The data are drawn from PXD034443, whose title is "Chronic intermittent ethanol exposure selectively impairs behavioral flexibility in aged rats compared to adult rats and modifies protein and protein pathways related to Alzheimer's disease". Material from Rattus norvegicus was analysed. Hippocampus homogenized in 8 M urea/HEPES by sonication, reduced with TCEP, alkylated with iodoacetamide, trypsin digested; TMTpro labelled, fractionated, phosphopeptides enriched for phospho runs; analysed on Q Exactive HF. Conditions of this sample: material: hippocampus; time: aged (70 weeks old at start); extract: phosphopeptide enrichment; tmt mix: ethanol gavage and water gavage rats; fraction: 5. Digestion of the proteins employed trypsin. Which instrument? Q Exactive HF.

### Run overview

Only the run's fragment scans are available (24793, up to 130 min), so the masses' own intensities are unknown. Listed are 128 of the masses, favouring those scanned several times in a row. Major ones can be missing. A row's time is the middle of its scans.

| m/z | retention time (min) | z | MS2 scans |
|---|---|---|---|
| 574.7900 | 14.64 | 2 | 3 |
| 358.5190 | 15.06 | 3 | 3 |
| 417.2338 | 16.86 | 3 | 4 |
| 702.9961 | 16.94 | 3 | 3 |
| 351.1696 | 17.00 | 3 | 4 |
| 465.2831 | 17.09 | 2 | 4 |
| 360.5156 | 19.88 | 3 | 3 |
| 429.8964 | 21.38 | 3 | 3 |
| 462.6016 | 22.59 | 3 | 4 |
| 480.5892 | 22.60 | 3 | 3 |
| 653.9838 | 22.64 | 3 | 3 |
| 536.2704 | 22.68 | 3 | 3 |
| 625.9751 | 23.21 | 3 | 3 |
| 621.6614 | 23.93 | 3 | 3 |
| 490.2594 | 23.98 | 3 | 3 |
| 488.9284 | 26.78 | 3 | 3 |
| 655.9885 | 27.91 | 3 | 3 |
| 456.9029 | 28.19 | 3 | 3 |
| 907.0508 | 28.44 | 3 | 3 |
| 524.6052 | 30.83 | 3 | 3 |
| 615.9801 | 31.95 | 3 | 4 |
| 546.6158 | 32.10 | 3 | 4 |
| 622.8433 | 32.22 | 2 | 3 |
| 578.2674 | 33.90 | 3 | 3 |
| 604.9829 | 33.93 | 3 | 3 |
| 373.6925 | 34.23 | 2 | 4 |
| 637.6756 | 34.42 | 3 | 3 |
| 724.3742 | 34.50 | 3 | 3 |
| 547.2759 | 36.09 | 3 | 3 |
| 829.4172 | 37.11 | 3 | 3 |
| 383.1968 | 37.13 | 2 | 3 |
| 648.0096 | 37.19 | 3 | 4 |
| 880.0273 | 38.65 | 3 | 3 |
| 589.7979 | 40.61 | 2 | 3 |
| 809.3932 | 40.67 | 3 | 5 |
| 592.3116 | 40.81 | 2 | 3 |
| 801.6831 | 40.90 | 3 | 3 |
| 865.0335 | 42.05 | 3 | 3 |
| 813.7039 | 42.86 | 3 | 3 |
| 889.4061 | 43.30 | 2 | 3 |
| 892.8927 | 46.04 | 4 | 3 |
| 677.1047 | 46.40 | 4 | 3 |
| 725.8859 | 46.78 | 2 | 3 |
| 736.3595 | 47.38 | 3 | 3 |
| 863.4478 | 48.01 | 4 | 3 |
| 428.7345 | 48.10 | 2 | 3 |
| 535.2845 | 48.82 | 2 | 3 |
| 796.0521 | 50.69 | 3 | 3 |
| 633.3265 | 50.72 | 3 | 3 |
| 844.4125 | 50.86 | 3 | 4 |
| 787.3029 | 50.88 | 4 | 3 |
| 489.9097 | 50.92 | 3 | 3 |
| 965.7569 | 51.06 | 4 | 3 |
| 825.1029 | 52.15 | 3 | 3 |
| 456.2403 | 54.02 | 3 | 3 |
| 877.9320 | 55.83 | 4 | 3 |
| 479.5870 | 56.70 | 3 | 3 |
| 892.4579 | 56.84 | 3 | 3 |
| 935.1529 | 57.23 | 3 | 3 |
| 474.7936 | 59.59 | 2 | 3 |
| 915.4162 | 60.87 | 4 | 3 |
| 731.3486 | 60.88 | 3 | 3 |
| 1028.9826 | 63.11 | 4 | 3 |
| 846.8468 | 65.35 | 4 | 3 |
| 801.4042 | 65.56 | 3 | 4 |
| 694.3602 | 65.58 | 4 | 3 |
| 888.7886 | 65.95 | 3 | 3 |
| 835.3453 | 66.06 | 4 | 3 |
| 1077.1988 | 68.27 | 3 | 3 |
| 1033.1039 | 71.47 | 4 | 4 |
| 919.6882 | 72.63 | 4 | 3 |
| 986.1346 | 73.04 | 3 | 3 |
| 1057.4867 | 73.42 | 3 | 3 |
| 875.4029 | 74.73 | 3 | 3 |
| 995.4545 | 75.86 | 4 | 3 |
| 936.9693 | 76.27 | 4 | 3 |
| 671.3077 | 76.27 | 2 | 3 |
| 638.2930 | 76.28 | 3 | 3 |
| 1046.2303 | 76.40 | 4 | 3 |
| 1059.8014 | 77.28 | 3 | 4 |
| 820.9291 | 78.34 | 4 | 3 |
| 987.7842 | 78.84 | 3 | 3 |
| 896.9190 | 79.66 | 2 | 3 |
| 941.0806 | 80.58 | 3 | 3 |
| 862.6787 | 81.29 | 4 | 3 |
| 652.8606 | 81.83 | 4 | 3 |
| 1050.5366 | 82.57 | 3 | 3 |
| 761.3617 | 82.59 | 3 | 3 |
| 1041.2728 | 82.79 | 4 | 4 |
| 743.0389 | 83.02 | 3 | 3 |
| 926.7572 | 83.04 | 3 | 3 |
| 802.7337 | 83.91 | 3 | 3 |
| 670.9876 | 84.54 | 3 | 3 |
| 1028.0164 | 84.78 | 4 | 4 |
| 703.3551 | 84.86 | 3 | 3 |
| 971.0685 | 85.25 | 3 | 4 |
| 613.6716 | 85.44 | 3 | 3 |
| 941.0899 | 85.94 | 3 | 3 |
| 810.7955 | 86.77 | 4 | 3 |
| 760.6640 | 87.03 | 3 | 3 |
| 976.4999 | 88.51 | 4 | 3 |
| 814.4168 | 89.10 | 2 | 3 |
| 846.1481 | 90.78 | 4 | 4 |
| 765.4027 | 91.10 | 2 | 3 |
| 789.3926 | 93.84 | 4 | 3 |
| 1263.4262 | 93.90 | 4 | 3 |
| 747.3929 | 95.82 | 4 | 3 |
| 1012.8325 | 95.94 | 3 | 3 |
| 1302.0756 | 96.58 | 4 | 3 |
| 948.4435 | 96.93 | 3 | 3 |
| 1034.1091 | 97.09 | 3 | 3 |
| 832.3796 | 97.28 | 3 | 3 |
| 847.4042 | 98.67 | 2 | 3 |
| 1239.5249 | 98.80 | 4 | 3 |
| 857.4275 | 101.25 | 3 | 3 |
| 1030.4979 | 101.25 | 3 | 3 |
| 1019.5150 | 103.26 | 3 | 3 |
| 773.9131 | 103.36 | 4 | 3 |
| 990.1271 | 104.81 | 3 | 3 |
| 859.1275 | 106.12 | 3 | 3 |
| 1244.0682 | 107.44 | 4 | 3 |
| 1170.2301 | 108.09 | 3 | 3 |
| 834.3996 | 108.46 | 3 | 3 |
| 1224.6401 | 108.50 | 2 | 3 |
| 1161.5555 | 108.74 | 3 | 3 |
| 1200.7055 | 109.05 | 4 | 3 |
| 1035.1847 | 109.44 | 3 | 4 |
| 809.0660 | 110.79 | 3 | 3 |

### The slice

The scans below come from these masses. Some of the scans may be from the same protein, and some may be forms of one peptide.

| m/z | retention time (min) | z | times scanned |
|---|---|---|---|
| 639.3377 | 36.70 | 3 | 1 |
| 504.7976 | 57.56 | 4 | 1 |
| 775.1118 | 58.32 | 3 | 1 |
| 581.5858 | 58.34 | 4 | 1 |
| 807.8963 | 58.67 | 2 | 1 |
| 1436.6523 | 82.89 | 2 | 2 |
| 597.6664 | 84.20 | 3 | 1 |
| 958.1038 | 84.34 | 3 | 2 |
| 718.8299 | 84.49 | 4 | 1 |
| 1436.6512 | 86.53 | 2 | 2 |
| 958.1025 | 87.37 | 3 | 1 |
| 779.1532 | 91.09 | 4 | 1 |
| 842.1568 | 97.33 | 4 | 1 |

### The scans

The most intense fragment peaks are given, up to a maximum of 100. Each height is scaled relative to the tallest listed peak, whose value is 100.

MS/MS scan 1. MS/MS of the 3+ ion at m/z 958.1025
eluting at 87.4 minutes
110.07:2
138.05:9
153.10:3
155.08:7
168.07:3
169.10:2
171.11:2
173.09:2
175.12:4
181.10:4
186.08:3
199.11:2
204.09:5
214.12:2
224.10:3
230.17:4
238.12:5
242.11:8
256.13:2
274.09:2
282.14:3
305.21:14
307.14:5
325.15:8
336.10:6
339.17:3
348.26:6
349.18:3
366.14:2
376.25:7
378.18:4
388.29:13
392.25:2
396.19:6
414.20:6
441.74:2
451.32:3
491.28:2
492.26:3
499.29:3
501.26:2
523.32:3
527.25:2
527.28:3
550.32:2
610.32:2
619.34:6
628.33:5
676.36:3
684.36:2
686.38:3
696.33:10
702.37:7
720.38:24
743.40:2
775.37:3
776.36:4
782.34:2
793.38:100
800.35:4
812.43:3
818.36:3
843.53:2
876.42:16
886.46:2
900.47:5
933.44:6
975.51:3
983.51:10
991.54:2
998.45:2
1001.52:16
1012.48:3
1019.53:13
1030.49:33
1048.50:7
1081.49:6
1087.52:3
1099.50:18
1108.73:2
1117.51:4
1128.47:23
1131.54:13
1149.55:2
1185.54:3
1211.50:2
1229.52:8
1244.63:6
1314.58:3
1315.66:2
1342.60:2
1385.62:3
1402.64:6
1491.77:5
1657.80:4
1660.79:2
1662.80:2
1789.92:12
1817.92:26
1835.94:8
Call: (+304.21)-SGTS(+79.97)TPTTPGSTAITPGT(+79.97)PPSYSSR
Confidence: 55%
Other contenders: (+304.21)-SGTST(+79.97)PTTPGSTAITPGT(+79.97)PPSYSSR 45%
The peaks do not settle the modification site.
Protein: Microtubule-associated protein 2 (Map2, P15146)
Annotated peaks (best match): 155.08 int. PG, 171.11 int. TP-CO, 173.09 int. TA, 175.12 y1, 181.10 int. TP-H2O, 199.11 int. TP, 224.10 int. PGS-H2O, 238.12 int. TPG-H2O, 242.11 int. PGS, 256.13 int. TPG, 282.14 int. PPS, 305.21 tag ion, 336.10 int. PGT(+79.97), 349.18 y3, 392.25 b1, 414.20 int. PGSTA, 527.28 int. PGSTAI, 550.32 b3, 619.34 b4-H3PO4, 696.33 y6, 720.38 b5-H3PO4, 775.37 y7-H2O, 776.36 y7-NH3, 793.38 y7, 800.35 b5-H2O, 818.36 b5, 876.42 y8-H3PO4, 933.44 y9-H3PO4, 998.45 b7-H2O, 1019.53 b8-H3PO4, 1030.49 y10-H3PO4, 1099.50 b8-H2O, 1117.51 b8, 1128.47 y10, 1131.54 y11-H3PO4, 1211.50 y11-H2O, 1229.52 y11, 1244.63 y12-H3PO4, 1315.66 y13-H3PO4, 1342.60 y12, 1657.80 y17-H3PO4

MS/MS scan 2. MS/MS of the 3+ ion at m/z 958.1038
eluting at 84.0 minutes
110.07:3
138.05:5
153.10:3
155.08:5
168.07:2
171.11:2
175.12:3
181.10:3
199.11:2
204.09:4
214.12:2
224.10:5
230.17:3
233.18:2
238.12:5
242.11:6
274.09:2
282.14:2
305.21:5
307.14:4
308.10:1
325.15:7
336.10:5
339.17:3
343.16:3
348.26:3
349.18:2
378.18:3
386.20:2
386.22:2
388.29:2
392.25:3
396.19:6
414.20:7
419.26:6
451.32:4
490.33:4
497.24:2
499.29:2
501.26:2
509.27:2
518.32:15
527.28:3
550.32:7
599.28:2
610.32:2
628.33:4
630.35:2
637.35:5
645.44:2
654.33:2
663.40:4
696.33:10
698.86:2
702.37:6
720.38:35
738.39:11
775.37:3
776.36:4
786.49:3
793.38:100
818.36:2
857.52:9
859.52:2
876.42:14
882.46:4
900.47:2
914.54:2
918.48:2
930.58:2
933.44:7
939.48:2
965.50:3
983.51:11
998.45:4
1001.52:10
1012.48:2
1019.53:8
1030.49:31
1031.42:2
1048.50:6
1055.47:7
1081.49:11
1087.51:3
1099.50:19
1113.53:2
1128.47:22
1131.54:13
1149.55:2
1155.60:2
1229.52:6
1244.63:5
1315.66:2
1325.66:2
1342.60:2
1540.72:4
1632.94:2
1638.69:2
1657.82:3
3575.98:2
Call: (+304.21)-SGTST(+79.97)PTTPGSTAITPGT(+79.97)PPSYSSR
Confidence: 85%
Other contenders: (+304.21)-SGTSTPT(+79.97)TPGSTAITPGT(+79.97)PPSYSSR 10%
The peaks do not settle the modification site.
Protein: Microtubule-associated protein 2 (Map2, P15146)
Annotated peaks (best match): 155.08 int. PG, 171.11 int. PT-CO, 175.12 y1, 181.10 int. PT-H2O, 199.11 int. PT, 224.10 int. PGS-H2O, 242.11 int. PGS, 282.14 int. PPS, 305.21 tag ion, 336.10 int. PGT(+79.97), 343.16 int. TPGS, 349.18 y3, 392.25 b1, 414.20 int. PGSTA, 527.28 int. PGSTAI, 550.32 b3, 599.28 y5, 637.35 b4, 696.33 y6, 720.38 b5-H3PO4, 775.37 y7-H2O, 776.36 y7-NH3, 793.38 y7, 818.36 b5, 876.42 y8-H3PO4, 918.48 b7-H3PO4, 933.44 y9-H3PO4, 998.45 b7-H2O, 1019.53 b8-H3PO4, 1030.49 y10-H3PO4, 1031.42 y9, 1099.50 b8-H2O, 1128.47 y10, 1131.54 y11-H3PO4, 1229.52 y11, 1244.63 y12-H3PO4, 1315.66 y13-H3PO4, 1342.60 y12, 1657.82 y17-H3PO4

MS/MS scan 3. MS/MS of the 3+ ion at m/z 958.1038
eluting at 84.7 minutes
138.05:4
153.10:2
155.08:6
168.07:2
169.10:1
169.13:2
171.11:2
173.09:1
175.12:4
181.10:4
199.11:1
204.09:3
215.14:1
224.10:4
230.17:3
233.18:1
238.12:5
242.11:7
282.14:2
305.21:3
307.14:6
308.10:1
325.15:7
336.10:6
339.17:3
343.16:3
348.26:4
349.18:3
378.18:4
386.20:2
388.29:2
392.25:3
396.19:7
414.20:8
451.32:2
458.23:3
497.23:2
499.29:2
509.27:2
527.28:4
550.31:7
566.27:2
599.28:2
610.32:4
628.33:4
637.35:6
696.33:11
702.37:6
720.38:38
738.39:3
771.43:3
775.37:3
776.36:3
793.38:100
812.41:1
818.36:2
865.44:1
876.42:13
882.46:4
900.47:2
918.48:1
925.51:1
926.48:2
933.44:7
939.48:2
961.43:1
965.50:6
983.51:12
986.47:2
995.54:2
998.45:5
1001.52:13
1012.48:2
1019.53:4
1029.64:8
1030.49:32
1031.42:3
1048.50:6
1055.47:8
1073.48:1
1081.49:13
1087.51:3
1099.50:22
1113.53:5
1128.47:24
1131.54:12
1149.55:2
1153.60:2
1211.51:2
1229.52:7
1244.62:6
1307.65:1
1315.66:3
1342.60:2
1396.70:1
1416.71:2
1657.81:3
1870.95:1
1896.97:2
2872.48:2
Same precursor as scan 2. The peaks in common include scan 2's y3, y5, y6, y7, y9, y10, y11 and y12.
Call: (+304.21)-SGTST(+79.97)PTTPGSTAITPGT(+79.97)PPSYSSR
Confidence: 95%
Protein: Microtubule-associated protein 2 (Map2, P15146)
Annotated peaks: 155.08 int. PG, 171.11 int. PT-CO, 173.09 int. TA, 175.12 y1, 181.10 int. PT-H2O, 199.11 int. PT, 215.14 int. IT, 224.10 int. PGS-H2O, 242.11 int. PGS, 282.14 int. PPS, 305.21 tag ion, 336.10 int. PGT(+79.97), 343.16 int. TPGS, 349.18 y3, 392.25 b1, 414.20 int. PGSTA, 527.28 int. PGSTAI, 550.31 b3, 566.27 y11-H3PO4++, 599.28 y5, 637.35 b4, 696.33 y6, 720.38 b5-H3PO4, 775.37 y7-H2O, 776.36 y7-NH3, 793.38 y7, 818.36 b5, 876.42 y8-H3PO4, 918.48 b7-H3PO4, 933.44 y9-H3PO4, 998.45 b7-H2O, 1019.53 b8-H3PO4, 1030.49 y10-H3PO4, 1031.42 y9, 1099.50 b8-H2O, 1128.47 y10, 1131.54 y11-H3PO4, 1211.51 y11-H2O, 1229.52 y11, 1244.62 y12-H3PO4, 1315.66 y13-H3PO4, 1342.60 y12, 1416.71 y14-H3PO4, 1657.81 y17-H3PO4

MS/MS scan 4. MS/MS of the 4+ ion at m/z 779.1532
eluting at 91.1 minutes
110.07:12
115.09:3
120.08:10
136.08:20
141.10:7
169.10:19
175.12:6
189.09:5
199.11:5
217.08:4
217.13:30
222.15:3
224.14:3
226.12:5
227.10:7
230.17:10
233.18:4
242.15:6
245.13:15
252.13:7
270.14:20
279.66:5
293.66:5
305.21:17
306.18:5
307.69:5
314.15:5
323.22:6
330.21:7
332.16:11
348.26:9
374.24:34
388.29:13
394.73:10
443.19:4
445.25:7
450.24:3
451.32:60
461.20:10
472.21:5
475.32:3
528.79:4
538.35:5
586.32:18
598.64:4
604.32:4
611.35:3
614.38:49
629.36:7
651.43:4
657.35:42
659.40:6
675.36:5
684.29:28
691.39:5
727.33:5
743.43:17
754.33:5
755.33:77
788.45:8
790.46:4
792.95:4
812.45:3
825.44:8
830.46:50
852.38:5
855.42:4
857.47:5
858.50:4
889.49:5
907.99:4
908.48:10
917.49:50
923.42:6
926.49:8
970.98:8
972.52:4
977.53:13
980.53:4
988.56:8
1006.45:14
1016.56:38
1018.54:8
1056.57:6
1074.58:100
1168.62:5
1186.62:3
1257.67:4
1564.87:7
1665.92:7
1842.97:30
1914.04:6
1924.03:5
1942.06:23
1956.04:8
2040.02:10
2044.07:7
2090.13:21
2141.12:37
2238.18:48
Call: (+304.21)-S(+79.97)PDAPATPEK(+304.21)EEVPFSEYK(+304.21)
Confidence: 99%
Protein: Microtubule-associated protein 2 (Map2, P15146)
Annotated peaks: 120.08 immonium F, 136.08 immonium Y, 141.10 int. AP-CO, 169.10 int. AP, 189.09 int. SE-CO, 199.11 int. TP, 217.08 int. SE, 217.13 int. PF-CO, 227.10 int. PE, 245.13 int. PF, 252.13 int. PAT-H2O, 270.14 int. PAT, 305.21 tag ion, 307.69 y2++, 314.15 int. PFS-H2O, 332.16 int. PFS, 451.32 y1, 461.20 int. PFSE, 472.21 b1, 528.79 y6-H2O++, 586.32 b3-H3PO4, 614.38 y2, 657.35 b4-H3PO4, 659.40 int. PEK(+304.21), 684.29 b3, 691.39 int. EK(+304.21)E, 727.33 a4, 743.43 y3, 755.33 b4, 788.45 int. PEK(+304.21)E, 790.46 int. K(+304.21)EEV, 792.95 b10-H3PO4++, 812.45 y4-H2O, 825.44 b6-H3PO4, 830.46 y4, 852.38 b5, 857.47 b11-H3PO4++, 917.49 int. PEK(+304.21)EE, 923.42 b6, 926.49 b7-H3PO4, 970.98 b12++, 977.53 y5, 1006.45 b7-H2O, 1016.56 int. PEK(+304.21)EEV, 1056.57 y6-H2O, 1074.58 y6, 1842.97 b12-H3PO4, 2040.02 b13, 2090.13 y12

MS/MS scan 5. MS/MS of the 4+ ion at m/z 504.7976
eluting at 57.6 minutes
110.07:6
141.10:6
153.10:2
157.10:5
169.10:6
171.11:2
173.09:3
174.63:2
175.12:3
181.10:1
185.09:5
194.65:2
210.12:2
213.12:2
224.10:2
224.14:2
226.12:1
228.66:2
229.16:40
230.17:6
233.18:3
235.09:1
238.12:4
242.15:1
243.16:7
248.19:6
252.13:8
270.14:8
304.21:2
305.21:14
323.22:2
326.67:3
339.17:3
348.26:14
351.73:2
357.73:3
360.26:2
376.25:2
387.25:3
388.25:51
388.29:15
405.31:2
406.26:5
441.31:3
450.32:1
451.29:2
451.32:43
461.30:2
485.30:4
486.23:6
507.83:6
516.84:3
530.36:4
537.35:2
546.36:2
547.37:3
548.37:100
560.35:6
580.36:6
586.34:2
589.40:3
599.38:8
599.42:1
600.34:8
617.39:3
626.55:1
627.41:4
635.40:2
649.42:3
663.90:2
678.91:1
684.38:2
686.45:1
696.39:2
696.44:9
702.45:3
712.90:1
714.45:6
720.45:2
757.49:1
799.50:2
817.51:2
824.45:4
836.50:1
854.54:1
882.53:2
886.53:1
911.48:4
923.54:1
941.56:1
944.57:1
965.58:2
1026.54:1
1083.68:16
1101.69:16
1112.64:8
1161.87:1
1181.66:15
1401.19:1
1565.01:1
Call: (+304.21)-T(+79.97)PPK(+304.21)SPATPK(+304.21)
Confidence: 99%
Protein: Microtubule-associated protein 2 (Map2, P15146)
Annotated peaks: 252.13 int. PAT-H2O, 270.14 int. PAT, 305.21 tag ion, 351.73 y4-H2O++, 451.32 y1, 485.30 b2-H3PO4, 486.23 b1, 507.83 b4-H3PO4++, 530.36 y2-H2O, 548.37 y2, 599.38 int. PK(+304.21)S-H2O, 600.34 b5++, 617.39 int. PK(+304.21)S, 627.41 int. PPK(+304.21), 635.40 b7-H3PO4++, 649.42 y3, 684.38 b7++, 702.45 y4-H2O, 714.45 int. PPK(+304.21)S, 720.45 y4, 799.50 y5-H2O, 817.51 y5, 882.53 int. PPK(+304.21)SPA, 886.53 y6-H2O, 1101.69 b5-H3PO4, 1112.64 b4, 1181.66 b5-H2O

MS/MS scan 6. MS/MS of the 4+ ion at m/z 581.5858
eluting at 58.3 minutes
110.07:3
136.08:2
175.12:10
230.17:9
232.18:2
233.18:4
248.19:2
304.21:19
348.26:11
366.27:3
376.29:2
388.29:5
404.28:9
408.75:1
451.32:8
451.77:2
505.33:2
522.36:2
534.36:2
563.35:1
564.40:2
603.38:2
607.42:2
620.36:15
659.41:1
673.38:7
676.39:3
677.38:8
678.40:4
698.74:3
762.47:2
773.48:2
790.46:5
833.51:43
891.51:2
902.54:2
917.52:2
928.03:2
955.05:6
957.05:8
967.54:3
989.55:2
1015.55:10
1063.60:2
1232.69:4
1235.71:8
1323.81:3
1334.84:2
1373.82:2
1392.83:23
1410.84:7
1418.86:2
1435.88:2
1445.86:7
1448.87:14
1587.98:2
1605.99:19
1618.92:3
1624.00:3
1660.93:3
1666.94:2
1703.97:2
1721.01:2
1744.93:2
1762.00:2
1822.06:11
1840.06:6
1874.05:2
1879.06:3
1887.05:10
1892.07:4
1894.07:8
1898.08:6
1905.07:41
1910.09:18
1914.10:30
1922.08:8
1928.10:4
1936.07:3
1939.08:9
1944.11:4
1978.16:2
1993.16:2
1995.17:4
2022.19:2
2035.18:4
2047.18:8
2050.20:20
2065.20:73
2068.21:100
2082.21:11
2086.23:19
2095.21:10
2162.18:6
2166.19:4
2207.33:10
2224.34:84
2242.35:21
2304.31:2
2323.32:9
Call: (+304.21)-VTDGITK(+304.21)S(+79.97)PEK(+304.21)R
Confidence: 99%
Protein: Microtubule-associated protein 2 (Map2, P15146)
Annotated peaks: 175.12 y1, 304.21 y2++, 376.29 a1, 404.28 b1, 408.75 y4-NH3++, 451.77 y5-H3PO4++, 505.33 b2, 607.42 y2, 620.36 b3, 677.38 b4, 762.47 a5, 790.46 b5, 833.51 y4, 891.51 b6, 902.54 y5-H3PO4, 1323.81 b7, 1334.84 y6-H3PO4, 1392.83 b8-H3PO4, 1435.88 y7-H3PO4, 1605.99 y9-H3PO4, 1618.92 b10-H3PO4, 1703.97 y9, 1721.01 y10-H3PO4, 1822.06 y11-H3PO4, 2323.32 prec

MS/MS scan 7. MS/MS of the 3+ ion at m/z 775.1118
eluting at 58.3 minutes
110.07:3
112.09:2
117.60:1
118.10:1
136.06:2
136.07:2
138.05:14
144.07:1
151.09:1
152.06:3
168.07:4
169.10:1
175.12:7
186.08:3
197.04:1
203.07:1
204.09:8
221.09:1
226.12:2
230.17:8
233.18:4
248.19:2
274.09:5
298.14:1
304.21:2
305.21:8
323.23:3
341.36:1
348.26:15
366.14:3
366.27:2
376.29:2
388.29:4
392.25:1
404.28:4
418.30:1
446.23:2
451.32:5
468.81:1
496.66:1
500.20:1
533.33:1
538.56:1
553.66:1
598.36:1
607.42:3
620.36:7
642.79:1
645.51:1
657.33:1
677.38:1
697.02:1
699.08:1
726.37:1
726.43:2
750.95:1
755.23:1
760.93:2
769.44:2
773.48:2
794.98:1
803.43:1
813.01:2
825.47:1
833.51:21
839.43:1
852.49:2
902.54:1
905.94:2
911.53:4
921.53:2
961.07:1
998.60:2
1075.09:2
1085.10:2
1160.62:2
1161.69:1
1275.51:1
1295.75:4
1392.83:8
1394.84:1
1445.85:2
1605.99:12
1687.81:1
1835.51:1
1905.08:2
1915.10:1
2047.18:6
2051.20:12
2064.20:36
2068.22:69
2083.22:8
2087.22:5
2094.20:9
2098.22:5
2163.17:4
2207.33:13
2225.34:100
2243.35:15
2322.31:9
Same neutral mass as scan 6, in a different charge state and at about the same time. Shared peaks include that scan's b1, b3, b4, y1, y2, y2++ and y4.
Call: (+304.21)-VTDGITK(+304.21)S(+79.97)PEK(+304.21)R
Confidence: 95%
Protein: Microtubule-associated protein 2 (Map2, P15146)
Annotated peaks: 112.09 immonium R-NH3, 175.12 y1, 304.21 y2++, 305.21 tag ion, 376.29 a1, 404.28 b1, 607.42 y2, 620.36 b3, 677.38 b4, 769.44 prec-NH3+++, 833.51 y4, 852.49 y9++, 902.54 y5-H3PO4, 911.53 y11-H3PO4++, 1392.83 b8-H3PO4, 1605.99 y9-H3PO4

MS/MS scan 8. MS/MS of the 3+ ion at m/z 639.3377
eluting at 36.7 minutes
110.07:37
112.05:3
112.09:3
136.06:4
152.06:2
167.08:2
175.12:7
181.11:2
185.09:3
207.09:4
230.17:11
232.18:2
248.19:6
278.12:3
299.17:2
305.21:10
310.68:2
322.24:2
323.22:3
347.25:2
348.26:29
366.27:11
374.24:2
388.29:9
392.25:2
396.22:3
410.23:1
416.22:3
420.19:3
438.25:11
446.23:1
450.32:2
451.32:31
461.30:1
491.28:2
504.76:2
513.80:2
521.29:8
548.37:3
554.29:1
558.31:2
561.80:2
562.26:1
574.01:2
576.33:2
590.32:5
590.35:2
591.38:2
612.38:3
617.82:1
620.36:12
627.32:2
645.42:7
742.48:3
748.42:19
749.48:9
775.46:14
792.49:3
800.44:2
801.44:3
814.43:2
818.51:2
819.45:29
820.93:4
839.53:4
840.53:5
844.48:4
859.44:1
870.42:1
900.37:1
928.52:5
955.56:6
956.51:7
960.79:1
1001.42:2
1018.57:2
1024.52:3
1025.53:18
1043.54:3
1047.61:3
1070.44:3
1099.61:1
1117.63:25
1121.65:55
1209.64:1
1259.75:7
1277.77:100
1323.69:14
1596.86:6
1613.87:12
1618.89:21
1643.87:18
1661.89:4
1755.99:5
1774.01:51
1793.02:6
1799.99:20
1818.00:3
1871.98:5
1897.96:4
Call: (+304.21)-SEVQAHS(+79.97)PSRK(+304.21) as its M+2 isotope
Confidence: 85%
Protein: Microtubule-associated protein 2 (Map2, P15146)
Annotated peaks: 110.07 immonium H, 112.09 immonium R-NH3, 299.17 int. VQA, 305.21 tag ion, 392.25 b1, 451.32 y1, 521.29 b2, 561.80 b8-H3PO4++, 562.26 b7++, 620.36 b3, 748.42 b4, 801.44 b5-H2O, 819.45 b5, 928.52 a6, 956.51 b6, 1025.53 b7-H3PO4

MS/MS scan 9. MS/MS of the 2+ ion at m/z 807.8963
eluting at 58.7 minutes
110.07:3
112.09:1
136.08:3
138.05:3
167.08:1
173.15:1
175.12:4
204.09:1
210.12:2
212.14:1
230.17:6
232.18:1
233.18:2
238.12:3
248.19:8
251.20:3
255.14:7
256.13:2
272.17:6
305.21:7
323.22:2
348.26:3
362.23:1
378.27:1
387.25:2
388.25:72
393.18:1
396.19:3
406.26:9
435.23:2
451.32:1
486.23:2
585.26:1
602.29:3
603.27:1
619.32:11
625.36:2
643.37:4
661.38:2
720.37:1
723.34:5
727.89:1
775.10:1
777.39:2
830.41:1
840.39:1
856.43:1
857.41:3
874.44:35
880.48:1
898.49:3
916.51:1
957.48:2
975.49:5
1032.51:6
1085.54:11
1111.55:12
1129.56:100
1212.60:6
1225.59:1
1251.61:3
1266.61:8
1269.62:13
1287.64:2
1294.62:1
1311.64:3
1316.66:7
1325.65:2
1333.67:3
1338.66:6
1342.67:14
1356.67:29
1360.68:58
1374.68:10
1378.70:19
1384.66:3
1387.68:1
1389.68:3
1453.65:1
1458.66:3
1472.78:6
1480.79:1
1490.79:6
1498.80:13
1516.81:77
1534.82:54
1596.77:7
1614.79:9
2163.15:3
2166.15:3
Call: (+304.21)-T(+79.97)PGTPGTPSYPR
Confidence: 99%
Protein: Microtubule-associated protein 2 (Map2, P15146)
Annotated peaks: 112.09 immonium R-NH3, 136.08 immonium Y, 175.12 y1, 238.12 int. PGT-H2O, 255.14 y2-NH3, 256.13 int. PGT, 272.17 y2, 305.21 tag ion, 435.23 y3, 486.23 b1, 602.29 y5-NH3, 603.27 int. PGTPSY, 619.32 y5, 643.37 b4-H3PO4, 720.37 y6, 723.34 b4-H2O, 777.39 y7, 856.43 y8-H2O, 857.41 y8-NH3, 874.44 y8, 898.49 b7-H3PO4, 957.48 y9-H2O, 975.49 y9, 1032.51 y10, 1111.55 y11-H2O, 1129.56 y11, 1614.79 prec

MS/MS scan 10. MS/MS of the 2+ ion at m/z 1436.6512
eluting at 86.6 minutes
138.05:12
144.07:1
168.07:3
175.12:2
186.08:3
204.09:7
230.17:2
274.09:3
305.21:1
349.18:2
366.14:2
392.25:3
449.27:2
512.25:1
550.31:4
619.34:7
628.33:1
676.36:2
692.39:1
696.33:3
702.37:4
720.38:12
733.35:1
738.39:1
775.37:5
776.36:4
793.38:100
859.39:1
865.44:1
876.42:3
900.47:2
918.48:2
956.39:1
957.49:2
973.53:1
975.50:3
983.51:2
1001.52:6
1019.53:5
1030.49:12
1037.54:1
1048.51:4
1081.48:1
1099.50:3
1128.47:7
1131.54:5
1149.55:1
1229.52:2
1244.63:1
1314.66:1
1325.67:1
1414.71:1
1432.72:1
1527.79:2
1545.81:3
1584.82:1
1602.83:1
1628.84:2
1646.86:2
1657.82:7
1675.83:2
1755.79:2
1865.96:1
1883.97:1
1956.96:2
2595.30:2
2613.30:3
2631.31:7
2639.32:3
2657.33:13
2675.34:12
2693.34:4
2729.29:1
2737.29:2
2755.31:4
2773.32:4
Call: (+304.21)-SGTS(+79.97)TPTTPGSTAITPGT(+79.97)PPSYSSR
Confidence: 35%
Other contenders: (+304.21)-SGTSTPTT(+79.97)PGSTAITPGT(+79.97)PPSYSSR 30%; (+304.21)-SGTST(+79.97)PTTPGSTAITPGT(+79.97)PPSYSSR 25%; (+304.21)-SGTSTPT(+79.97)TPGSTAITPGT(+79.97)PPSYSSR 10%
The peaks do not settle the modification site.
Protein: Microtubule-associated protein 2 (Map2, P15146)
Annotated peaks (best match): 175.12 y1, 305.21 tag ion, 349.18 y3, 392.25 b1, 449.27 b2, 512.25 y4, 550.31 b3, 619.34 b4-H3PO4, 696.33 y6, 720.38 b5-H3PO4, 775.37 y7-H2O, 776.36 y7-NH3, 793.38 y7, 876.42 y8-H3PO4, 918.48 b7-H3PO4, 956.39 y8-H2O, 1019.53 b8-H3PO4, 1030.49 y10-H3PO4, 1099.50 b8-H2O, 1128.47 y10, 1131.54 y11-H3PO4, 1229.52 y11, 1244.63 y12-H3PO4, 1432.72 b13-H3PO4, 1545.81 b14-H3PO4, 1646.86 b15-H3PO4, 1657.82 y17-H3PO4, 1755.79 y17, 1956.96 y20-H3PO4

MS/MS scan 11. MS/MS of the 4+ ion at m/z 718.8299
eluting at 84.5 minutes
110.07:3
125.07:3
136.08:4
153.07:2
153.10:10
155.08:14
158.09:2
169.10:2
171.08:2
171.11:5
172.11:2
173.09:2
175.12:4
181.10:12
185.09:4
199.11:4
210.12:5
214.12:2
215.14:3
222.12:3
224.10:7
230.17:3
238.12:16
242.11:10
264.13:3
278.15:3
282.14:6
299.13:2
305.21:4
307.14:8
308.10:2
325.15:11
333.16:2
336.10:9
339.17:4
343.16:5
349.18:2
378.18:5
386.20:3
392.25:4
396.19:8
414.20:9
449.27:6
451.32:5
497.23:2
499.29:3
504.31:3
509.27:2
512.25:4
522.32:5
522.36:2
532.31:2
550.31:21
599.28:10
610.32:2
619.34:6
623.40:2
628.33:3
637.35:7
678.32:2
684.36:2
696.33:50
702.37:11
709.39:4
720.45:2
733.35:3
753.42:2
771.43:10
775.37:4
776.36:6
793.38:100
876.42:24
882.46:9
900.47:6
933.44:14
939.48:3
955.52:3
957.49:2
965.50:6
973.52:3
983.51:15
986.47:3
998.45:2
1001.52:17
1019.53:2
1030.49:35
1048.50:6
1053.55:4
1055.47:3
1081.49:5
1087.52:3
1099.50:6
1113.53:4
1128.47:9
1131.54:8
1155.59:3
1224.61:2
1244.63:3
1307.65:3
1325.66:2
The same neutral mass as scan 2, in a different charge state. Shared peaks include scan 2's b3, b4, y1, y3, y5, y6, y7 and y10.
Call: (+304.21)-SGTST(+79.97)PTTPGSTAITPGT(+79.97)PPSYSSR
Confidence: 95%
Protein: Microtubule-associated protein 2 (Map2, P15146)
Annotated peaks: 136.08 immonium Y, 155.08 int. PG, 158.09 y1-NH3, 171.11 int. PT-CO, 173.09 int. TA, 175.12 y1, 181.10 int. PT-H2O, 185.09 int. PS, 199.11 int. PT, 215.14 int. IT, 224.10 int. PGS-H2O, 242.11 int. PGS, 264.13 int. PPS-H2O, 282.14 int. PPS, 305.21 tag ion, 336.10 int. PGT(+79.97), 343.16 int. TPGS, 349.18 y3, 392.25 b1, 414.20 int. PGSTA, 449.27 b2, 512.25 y4, 522.32 a3, 532.31 b3-H2O, 550.31 b3, 599.28 y5, 619.34 b4-H2O, 637.35 b4, 678.32 y6-H2O, 696.33 y6, 775.37 y7-H2O, 776.36 y7-NH3, 793.38 y7, 876.42 y8-H3PO4, 933.44 y9-H3PO4, 998.45 b7-H2O, 1019.53 b8-H3PO4, 1030.49 y10-H3PO4, 1099.50 b8-H2O, 1128.47 y10, 1131.54 y11-H3PO4, 1244.63 y12-H3PO4

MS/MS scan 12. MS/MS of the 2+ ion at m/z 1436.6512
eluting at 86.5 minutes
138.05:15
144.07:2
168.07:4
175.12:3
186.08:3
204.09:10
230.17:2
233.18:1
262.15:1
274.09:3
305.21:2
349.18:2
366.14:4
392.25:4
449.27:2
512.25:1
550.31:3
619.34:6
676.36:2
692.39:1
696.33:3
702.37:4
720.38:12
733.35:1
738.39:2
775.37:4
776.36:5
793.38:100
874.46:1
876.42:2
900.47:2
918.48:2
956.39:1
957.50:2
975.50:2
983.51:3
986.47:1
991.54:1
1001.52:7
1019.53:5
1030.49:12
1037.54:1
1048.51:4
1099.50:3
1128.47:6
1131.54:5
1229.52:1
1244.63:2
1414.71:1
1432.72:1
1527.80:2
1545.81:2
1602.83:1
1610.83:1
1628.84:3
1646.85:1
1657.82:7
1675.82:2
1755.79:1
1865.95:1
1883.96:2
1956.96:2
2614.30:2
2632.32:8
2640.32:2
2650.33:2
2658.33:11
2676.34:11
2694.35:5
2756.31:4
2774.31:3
Call: (+304.21)-SGTS(+79.97)TPTTPGSTAITPGT(+79.97)PPSYSSR
Confidence: 40%
Other contenders: (+304.21)-SGTST(+79.97)PTTPGSTAITPGT(+79.97)PPSYSSR 25%; (+304.21)-SGTSTPTT(+79.97)PGSTAITPGT(+79.97)PPSYSSR 25%; (+304.21)-SGTSTPT(+79.97)TPGSTAITPGT(+79.97)PPSYSSR 5%
The peaks do not settle the modification site.
Protein: Microtubule-associated protein 2 (Map2, P15146)
Annotated peaks (best match): 175.12 y1, 262.15 y2, 305.21 tag ion, 349.18 y3, 392.25 b1, 449.27 b2, 512.25 y4, 550.31 b3, 619.34 b4-H3PO4, 696.33 y6, 720.38 b5-H3PO4, 775.37 y7-H2O, 776.36 y7-NH3, 793.38 y7, 876.42 y8-H3PO4, 918.48 b7-H3PO4, 956.39 y8-H2O, 1019.53 b8-H3PO4, 1030.49 y10-H3PO4, 1099.50 b8-H2O, 1128.47 y10, 1131.54 y11-H3PO4, 1229.52 y11, 1244.63 y12-H3PO4, 1432.72 b13-H3PO4, 1545.81 b14-H3PO4, 1646.85 b15-H3PO4, 1657.82 y17-H3PO4, 1755.79 y17, 1956.96 y20-H3PO4

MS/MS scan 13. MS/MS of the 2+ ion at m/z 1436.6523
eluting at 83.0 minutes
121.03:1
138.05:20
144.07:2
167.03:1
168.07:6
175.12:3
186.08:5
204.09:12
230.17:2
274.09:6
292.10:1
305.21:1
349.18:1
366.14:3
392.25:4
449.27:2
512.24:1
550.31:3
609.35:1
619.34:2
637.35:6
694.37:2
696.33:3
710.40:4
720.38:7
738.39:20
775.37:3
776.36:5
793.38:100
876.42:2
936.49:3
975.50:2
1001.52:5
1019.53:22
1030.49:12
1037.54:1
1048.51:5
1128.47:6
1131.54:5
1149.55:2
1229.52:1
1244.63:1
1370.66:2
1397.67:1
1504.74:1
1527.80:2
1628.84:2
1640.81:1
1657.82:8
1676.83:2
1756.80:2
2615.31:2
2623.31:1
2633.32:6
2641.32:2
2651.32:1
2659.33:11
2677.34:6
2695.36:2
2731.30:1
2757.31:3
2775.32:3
The same neutral mass as scan 11, in a different charge state. A modification may sit on another residue here, which would move the fragments between the two sites. The peaks in common include that scan's b3, b4, y1, y3, y4, y6, y7 and y10.
Call: (+304.21)-SGTSTPTT(+79.97)PGSTAITPGT(+79.97)PPSYSSR
Confidence: 65%
Other contenders: (+304.21)-SGTSTPTTPGS(+79.97)TAITPGT(+79.97)PPSYSSR 20%; (+304.21)-SGTSTPTTPGST(+79.97)AITPGT(+79.97)PPSYSSR 10%
The peaks do not settle the modification site.
Protein: Microtubule-associated protein 2 (Map2, P15146)
Annotated peaks (best match): 175.12 y1, 305.21 tag ion, 349.18 y3, 392.25 b1, 449.27 b2, 512.24 y4, 550.31 b3, 609.35 a4, 619.34 b4-H2O, 637.35 b4, 696.33 y6, 710.40 a5, 720.38 b5-H2O, 738.39 b5, 775.37 y7-H2O, 776.36 y7-NH3, 793.38 y7, 876.42 y8-H3PO4, 936.49 b7, 1019.53 b8-H3PO4, 1030.49 y10-H3PO4, 1128.47 y10, 1131.54 y11-H3PO4, 1229.52 y11, 1244.63 y12-H3PO4, 1657.82 y17-H3PO4

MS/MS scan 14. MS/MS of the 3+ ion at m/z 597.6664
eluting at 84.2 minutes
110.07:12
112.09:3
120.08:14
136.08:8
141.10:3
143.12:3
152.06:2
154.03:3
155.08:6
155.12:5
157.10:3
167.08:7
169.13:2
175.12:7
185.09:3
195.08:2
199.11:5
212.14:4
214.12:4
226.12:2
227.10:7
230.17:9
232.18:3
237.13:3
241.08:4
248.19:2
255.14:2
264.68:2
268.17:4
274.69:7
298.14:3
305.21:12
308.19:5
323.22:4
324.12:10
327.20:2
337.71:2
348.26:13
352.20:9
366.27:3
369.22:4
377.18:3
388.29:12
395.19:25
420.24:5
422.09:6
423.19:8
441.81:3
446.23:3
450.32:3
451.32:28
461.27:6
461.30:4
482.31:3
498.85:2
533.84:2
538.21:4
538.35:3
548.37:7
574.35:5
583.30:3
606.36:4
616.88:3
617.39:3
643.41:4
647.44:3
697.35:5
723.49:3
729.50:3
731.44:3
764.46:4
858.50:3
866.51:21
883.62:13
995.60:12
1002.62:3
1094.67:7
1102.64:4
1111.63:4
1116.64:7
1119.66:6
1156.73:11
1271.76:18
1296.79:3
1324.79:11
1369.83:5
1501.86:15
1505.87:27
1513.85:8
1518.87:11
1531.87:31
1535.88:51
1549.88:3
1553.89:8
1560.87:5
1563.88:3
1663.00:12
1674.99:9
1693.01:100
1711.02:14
Call: (+304.21)-S(+79.97)SLPRPSSILPPR
Confidence: 55%
Other contenders: (+304.21)-SS(+79.97)LPRPSSILPPR 35%
The peaks do not settle the modification site.
Protein: Microtubule-associated protein 2 (Map2, P15146)
Annotated peaks (best match): 112.09 immonium R-NH3, 175.12 y1, 255.14 y2-NH3, 305.21 tag ion, 352.20 y3-NH3, 369.22 y3, 461.27 b2-H3PO4, 482.31 y4, 574.35 b3-H3PO4, 606.36 b9-H3PO4++, 616.88 y11++, 866.51 y8, 1102.64 y10-NH3, 1119.66 y10, 1324.79 b10-H3PO4

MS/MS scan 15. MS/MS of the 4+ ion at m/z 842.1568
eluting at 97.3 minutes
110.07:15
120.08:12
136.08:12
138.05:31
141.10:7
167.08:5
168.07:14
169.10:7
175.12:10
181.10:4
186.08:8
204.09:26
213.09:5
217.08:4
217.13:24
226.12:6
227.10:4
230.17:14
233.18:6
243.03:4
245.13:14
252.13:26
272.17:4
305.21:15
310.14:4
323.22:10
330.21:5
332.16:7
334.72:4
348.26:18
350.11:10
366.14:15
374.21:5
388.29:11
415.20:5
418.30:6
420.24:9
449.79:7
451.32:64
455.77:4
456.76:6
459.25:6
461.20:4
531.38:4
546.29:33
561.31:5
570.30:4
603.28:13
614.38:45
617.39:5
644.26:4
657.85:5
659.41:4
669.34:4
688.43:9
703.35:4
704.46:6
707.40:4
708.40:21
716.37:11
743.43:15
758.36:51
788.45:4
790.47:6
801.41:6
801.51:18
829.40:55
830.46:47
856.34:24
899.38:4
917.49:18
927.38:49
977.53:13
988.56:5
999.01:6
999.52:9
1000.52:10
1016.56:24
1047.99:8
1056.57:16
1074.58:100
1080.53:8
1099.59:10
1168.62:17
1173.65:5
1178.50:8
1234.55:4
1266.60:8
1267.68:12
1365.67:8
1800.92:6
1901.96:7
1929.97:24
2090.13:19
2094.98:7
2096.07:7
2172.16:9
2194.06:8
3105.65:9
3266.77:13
Against scan 4, the neutral mass is about 252.01 Da heavier. Recurring here: that scan's y1, y2, y3, y4, y5, y6 and y12.
Call: (+304.21)-DGS(+79.97)PDAPAT(+79.97)PEK(+304.21)EEVPFSEYK(+304.21)
Confidence: 99%
Protein: Microtubule-associated protein 2 (Map2, P15146)
Annotated peaks: 120.08 immonium F, 136.08 immonium Y, 141.10 int. AP-CO, 169.10 int. AP, 213.09 int. PD, 217.08 int. SE, 217.13 int. PF-CO, 227.10 int. PE, 245.13 int. PF, 305.21 tag ion, 332.16 int. PFS, 350.11 int. PAT(+79.97), 420.24 b1, 451.32 y1, 459.25 b2-H2O, 461.20 int. PFSE, 546.29 b3-H3PO4, 614.38 y2, 644.26 b3, 659.41 int. PEK(+304.21), 716.37 y9++, 743.43 y3, 758.36 b5-H3PO4, 788.45 int. PEK(+304.21)E, 790.47 int. K(+304.21)EEV, 829.40 b6-H3PO4, 830.46 y4, 856.34 b5, 899.38 a6, 917.49 int. PEK(+304.21)EE, 927.38 b6, 977.53 y5, 1016.56 int. PEK(+304.21)EEV, 1047.99 b14-H3PO4++, 1056.57 y6-H2O, 1074.58 y6, 1173.65 y7, 1178.50 b9-H3PO4, 2090.13 y12, 2094.98 b14-H3PO4, 2194.06 b15-H3PO4

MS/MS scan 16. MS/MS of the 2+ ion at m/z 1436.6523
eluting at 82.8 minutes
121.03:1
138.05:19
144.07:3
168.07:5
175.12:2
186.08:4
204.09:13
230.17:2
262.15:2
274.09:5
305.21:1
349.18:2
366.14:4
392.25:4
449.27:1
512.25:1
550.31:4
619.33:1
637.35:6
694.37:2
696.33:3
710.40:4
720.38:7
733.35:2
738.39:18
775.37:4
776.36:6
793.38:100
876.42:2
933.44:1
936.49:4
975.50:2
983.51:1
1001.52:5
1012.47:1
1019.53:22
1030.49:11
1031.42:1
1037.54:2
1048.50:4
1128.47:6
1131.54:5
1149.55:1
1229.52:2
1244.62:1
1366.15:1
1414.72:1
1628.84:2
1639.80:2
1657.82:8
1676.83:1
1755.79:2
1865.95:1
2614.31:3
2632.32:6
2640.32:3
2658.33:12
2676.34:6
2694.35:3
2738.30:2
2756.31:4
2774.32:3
The same neutral mass as scan 11, in a different charge state, but 2 min earlier. A modification may sit on another residue here, which would move the fragments between the two sites. Recurring here: that scan's b3, b4, y1, y3, y4, y6, y7 and y10.
Call: (+304.21)-SGTSTPTT(+79.97)PGSTAITPGT(+79.97)PPSYSSR
Confidence: 95%
Protein: Microtubule-associated protein 2 (Map2, P15146)
Annotated peaks: 175.12 y1, 262.15 y2, 305.21 tag ion, 349.18 y3, 392.25 b1, 449.27 b2, 512.25 y4, 550.31 b3, 619.33 b4-H2O, 637.35 b4, 696.33 y6, 710.40 a5, 720.38 b5-H2O, 738.39 b5, 775.37 y7-H2O, 776.36 y7-NH3, 793.38 y7, 876.42 y8-H3PO4, 933.44 y9-H3PO4, 936.49 b7, 1019.53 b8-H3PO4, 1030.49 y10-H3PO4, 1031.42 y9, 1128.47 y10, 1131.54 y11-H3PO4, 1229.52 y11, 1244.62 y12-H3PO4, 1657.82 y17-H3PO4, 1755.79 y17

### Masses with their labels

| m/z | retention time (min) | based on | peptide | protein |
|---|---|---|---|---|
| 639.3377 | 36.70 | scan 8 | (+304.21)-SEVQAHS(+79.97)PSRK(+304.21) as its M+2 isotope | Map2 |
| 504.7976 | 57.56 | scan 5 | (+304.21)-T(+79.97)PPK(+304.21)SPATPK(+304.21) | Map2 |
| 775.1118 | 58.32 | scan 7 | (+304.21)-VTDGITK(+304.21)S(+79.97)PEK(+304.21)R | Map2 |
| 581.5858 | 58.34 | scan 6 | (+304.21)-VTDGITK(+304.21)S(+79.97)PEK(+304.21)R | Map2 |
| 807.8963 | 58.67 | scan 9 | (+304.21)-T(+79.97)PGTPGTPSYPR | Map2 |
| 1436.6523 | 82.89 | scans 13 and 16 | (+304.21)-SGTSTPTT(+79.97)PGSTAITPGT(+79.97)PPSYSSR | Map2 |
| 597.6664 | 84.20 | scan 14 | (+304.21)-S(+79.97)SLPRPSSILPPR (site uncertain) | Map2 |
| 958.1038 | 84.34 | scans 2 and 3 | (+304.21)-SGTST(+79.97)PTTPGSTAITPGT(+79.97)PPSYSSR | Map2 |
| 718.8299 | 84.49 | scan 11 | (+304.21)-SGTST(+79.97)PTTPGSTAITPGT(+79.97)PPSYSSR | Map2 |
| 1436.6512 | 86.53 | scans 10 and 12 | (+304.21)-SGTS(+79.97)TPTTPGSTAITPGT(+79.97)PPSYSSR (site uncertain) | Map2 |
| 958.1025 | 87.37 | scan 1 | (+304.21)-SGTS(+79.97)TPTTPGSTAITPGT(+79.97)PPSYSSR (site uncertain) | Map2 |
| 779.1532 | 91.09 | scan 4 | (+304.21)-S(+79.97)PDAPATPEK(+304.21)EEVPFSEYK(+304.21) | Map2 |
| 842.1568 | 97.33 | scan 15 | (+304.21)-DGS(+79.97)PDAPAT(+79.97)PEK(+304.21)EEVPFSEYK(+304.21) | Map2 |

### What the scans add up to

- Scans 1, 2, 3, 4, 5, 6, 7, 8, 9, 10, 11, 12, 13, 14, 15 and 16: 8 peptides of Microtubule-associated protein 2 (Map2, P15146). These scans cover residues 1351-1371, 1481-1491, 1534-1558, 1594-1630 and 1652-1661 of its 1861 residues.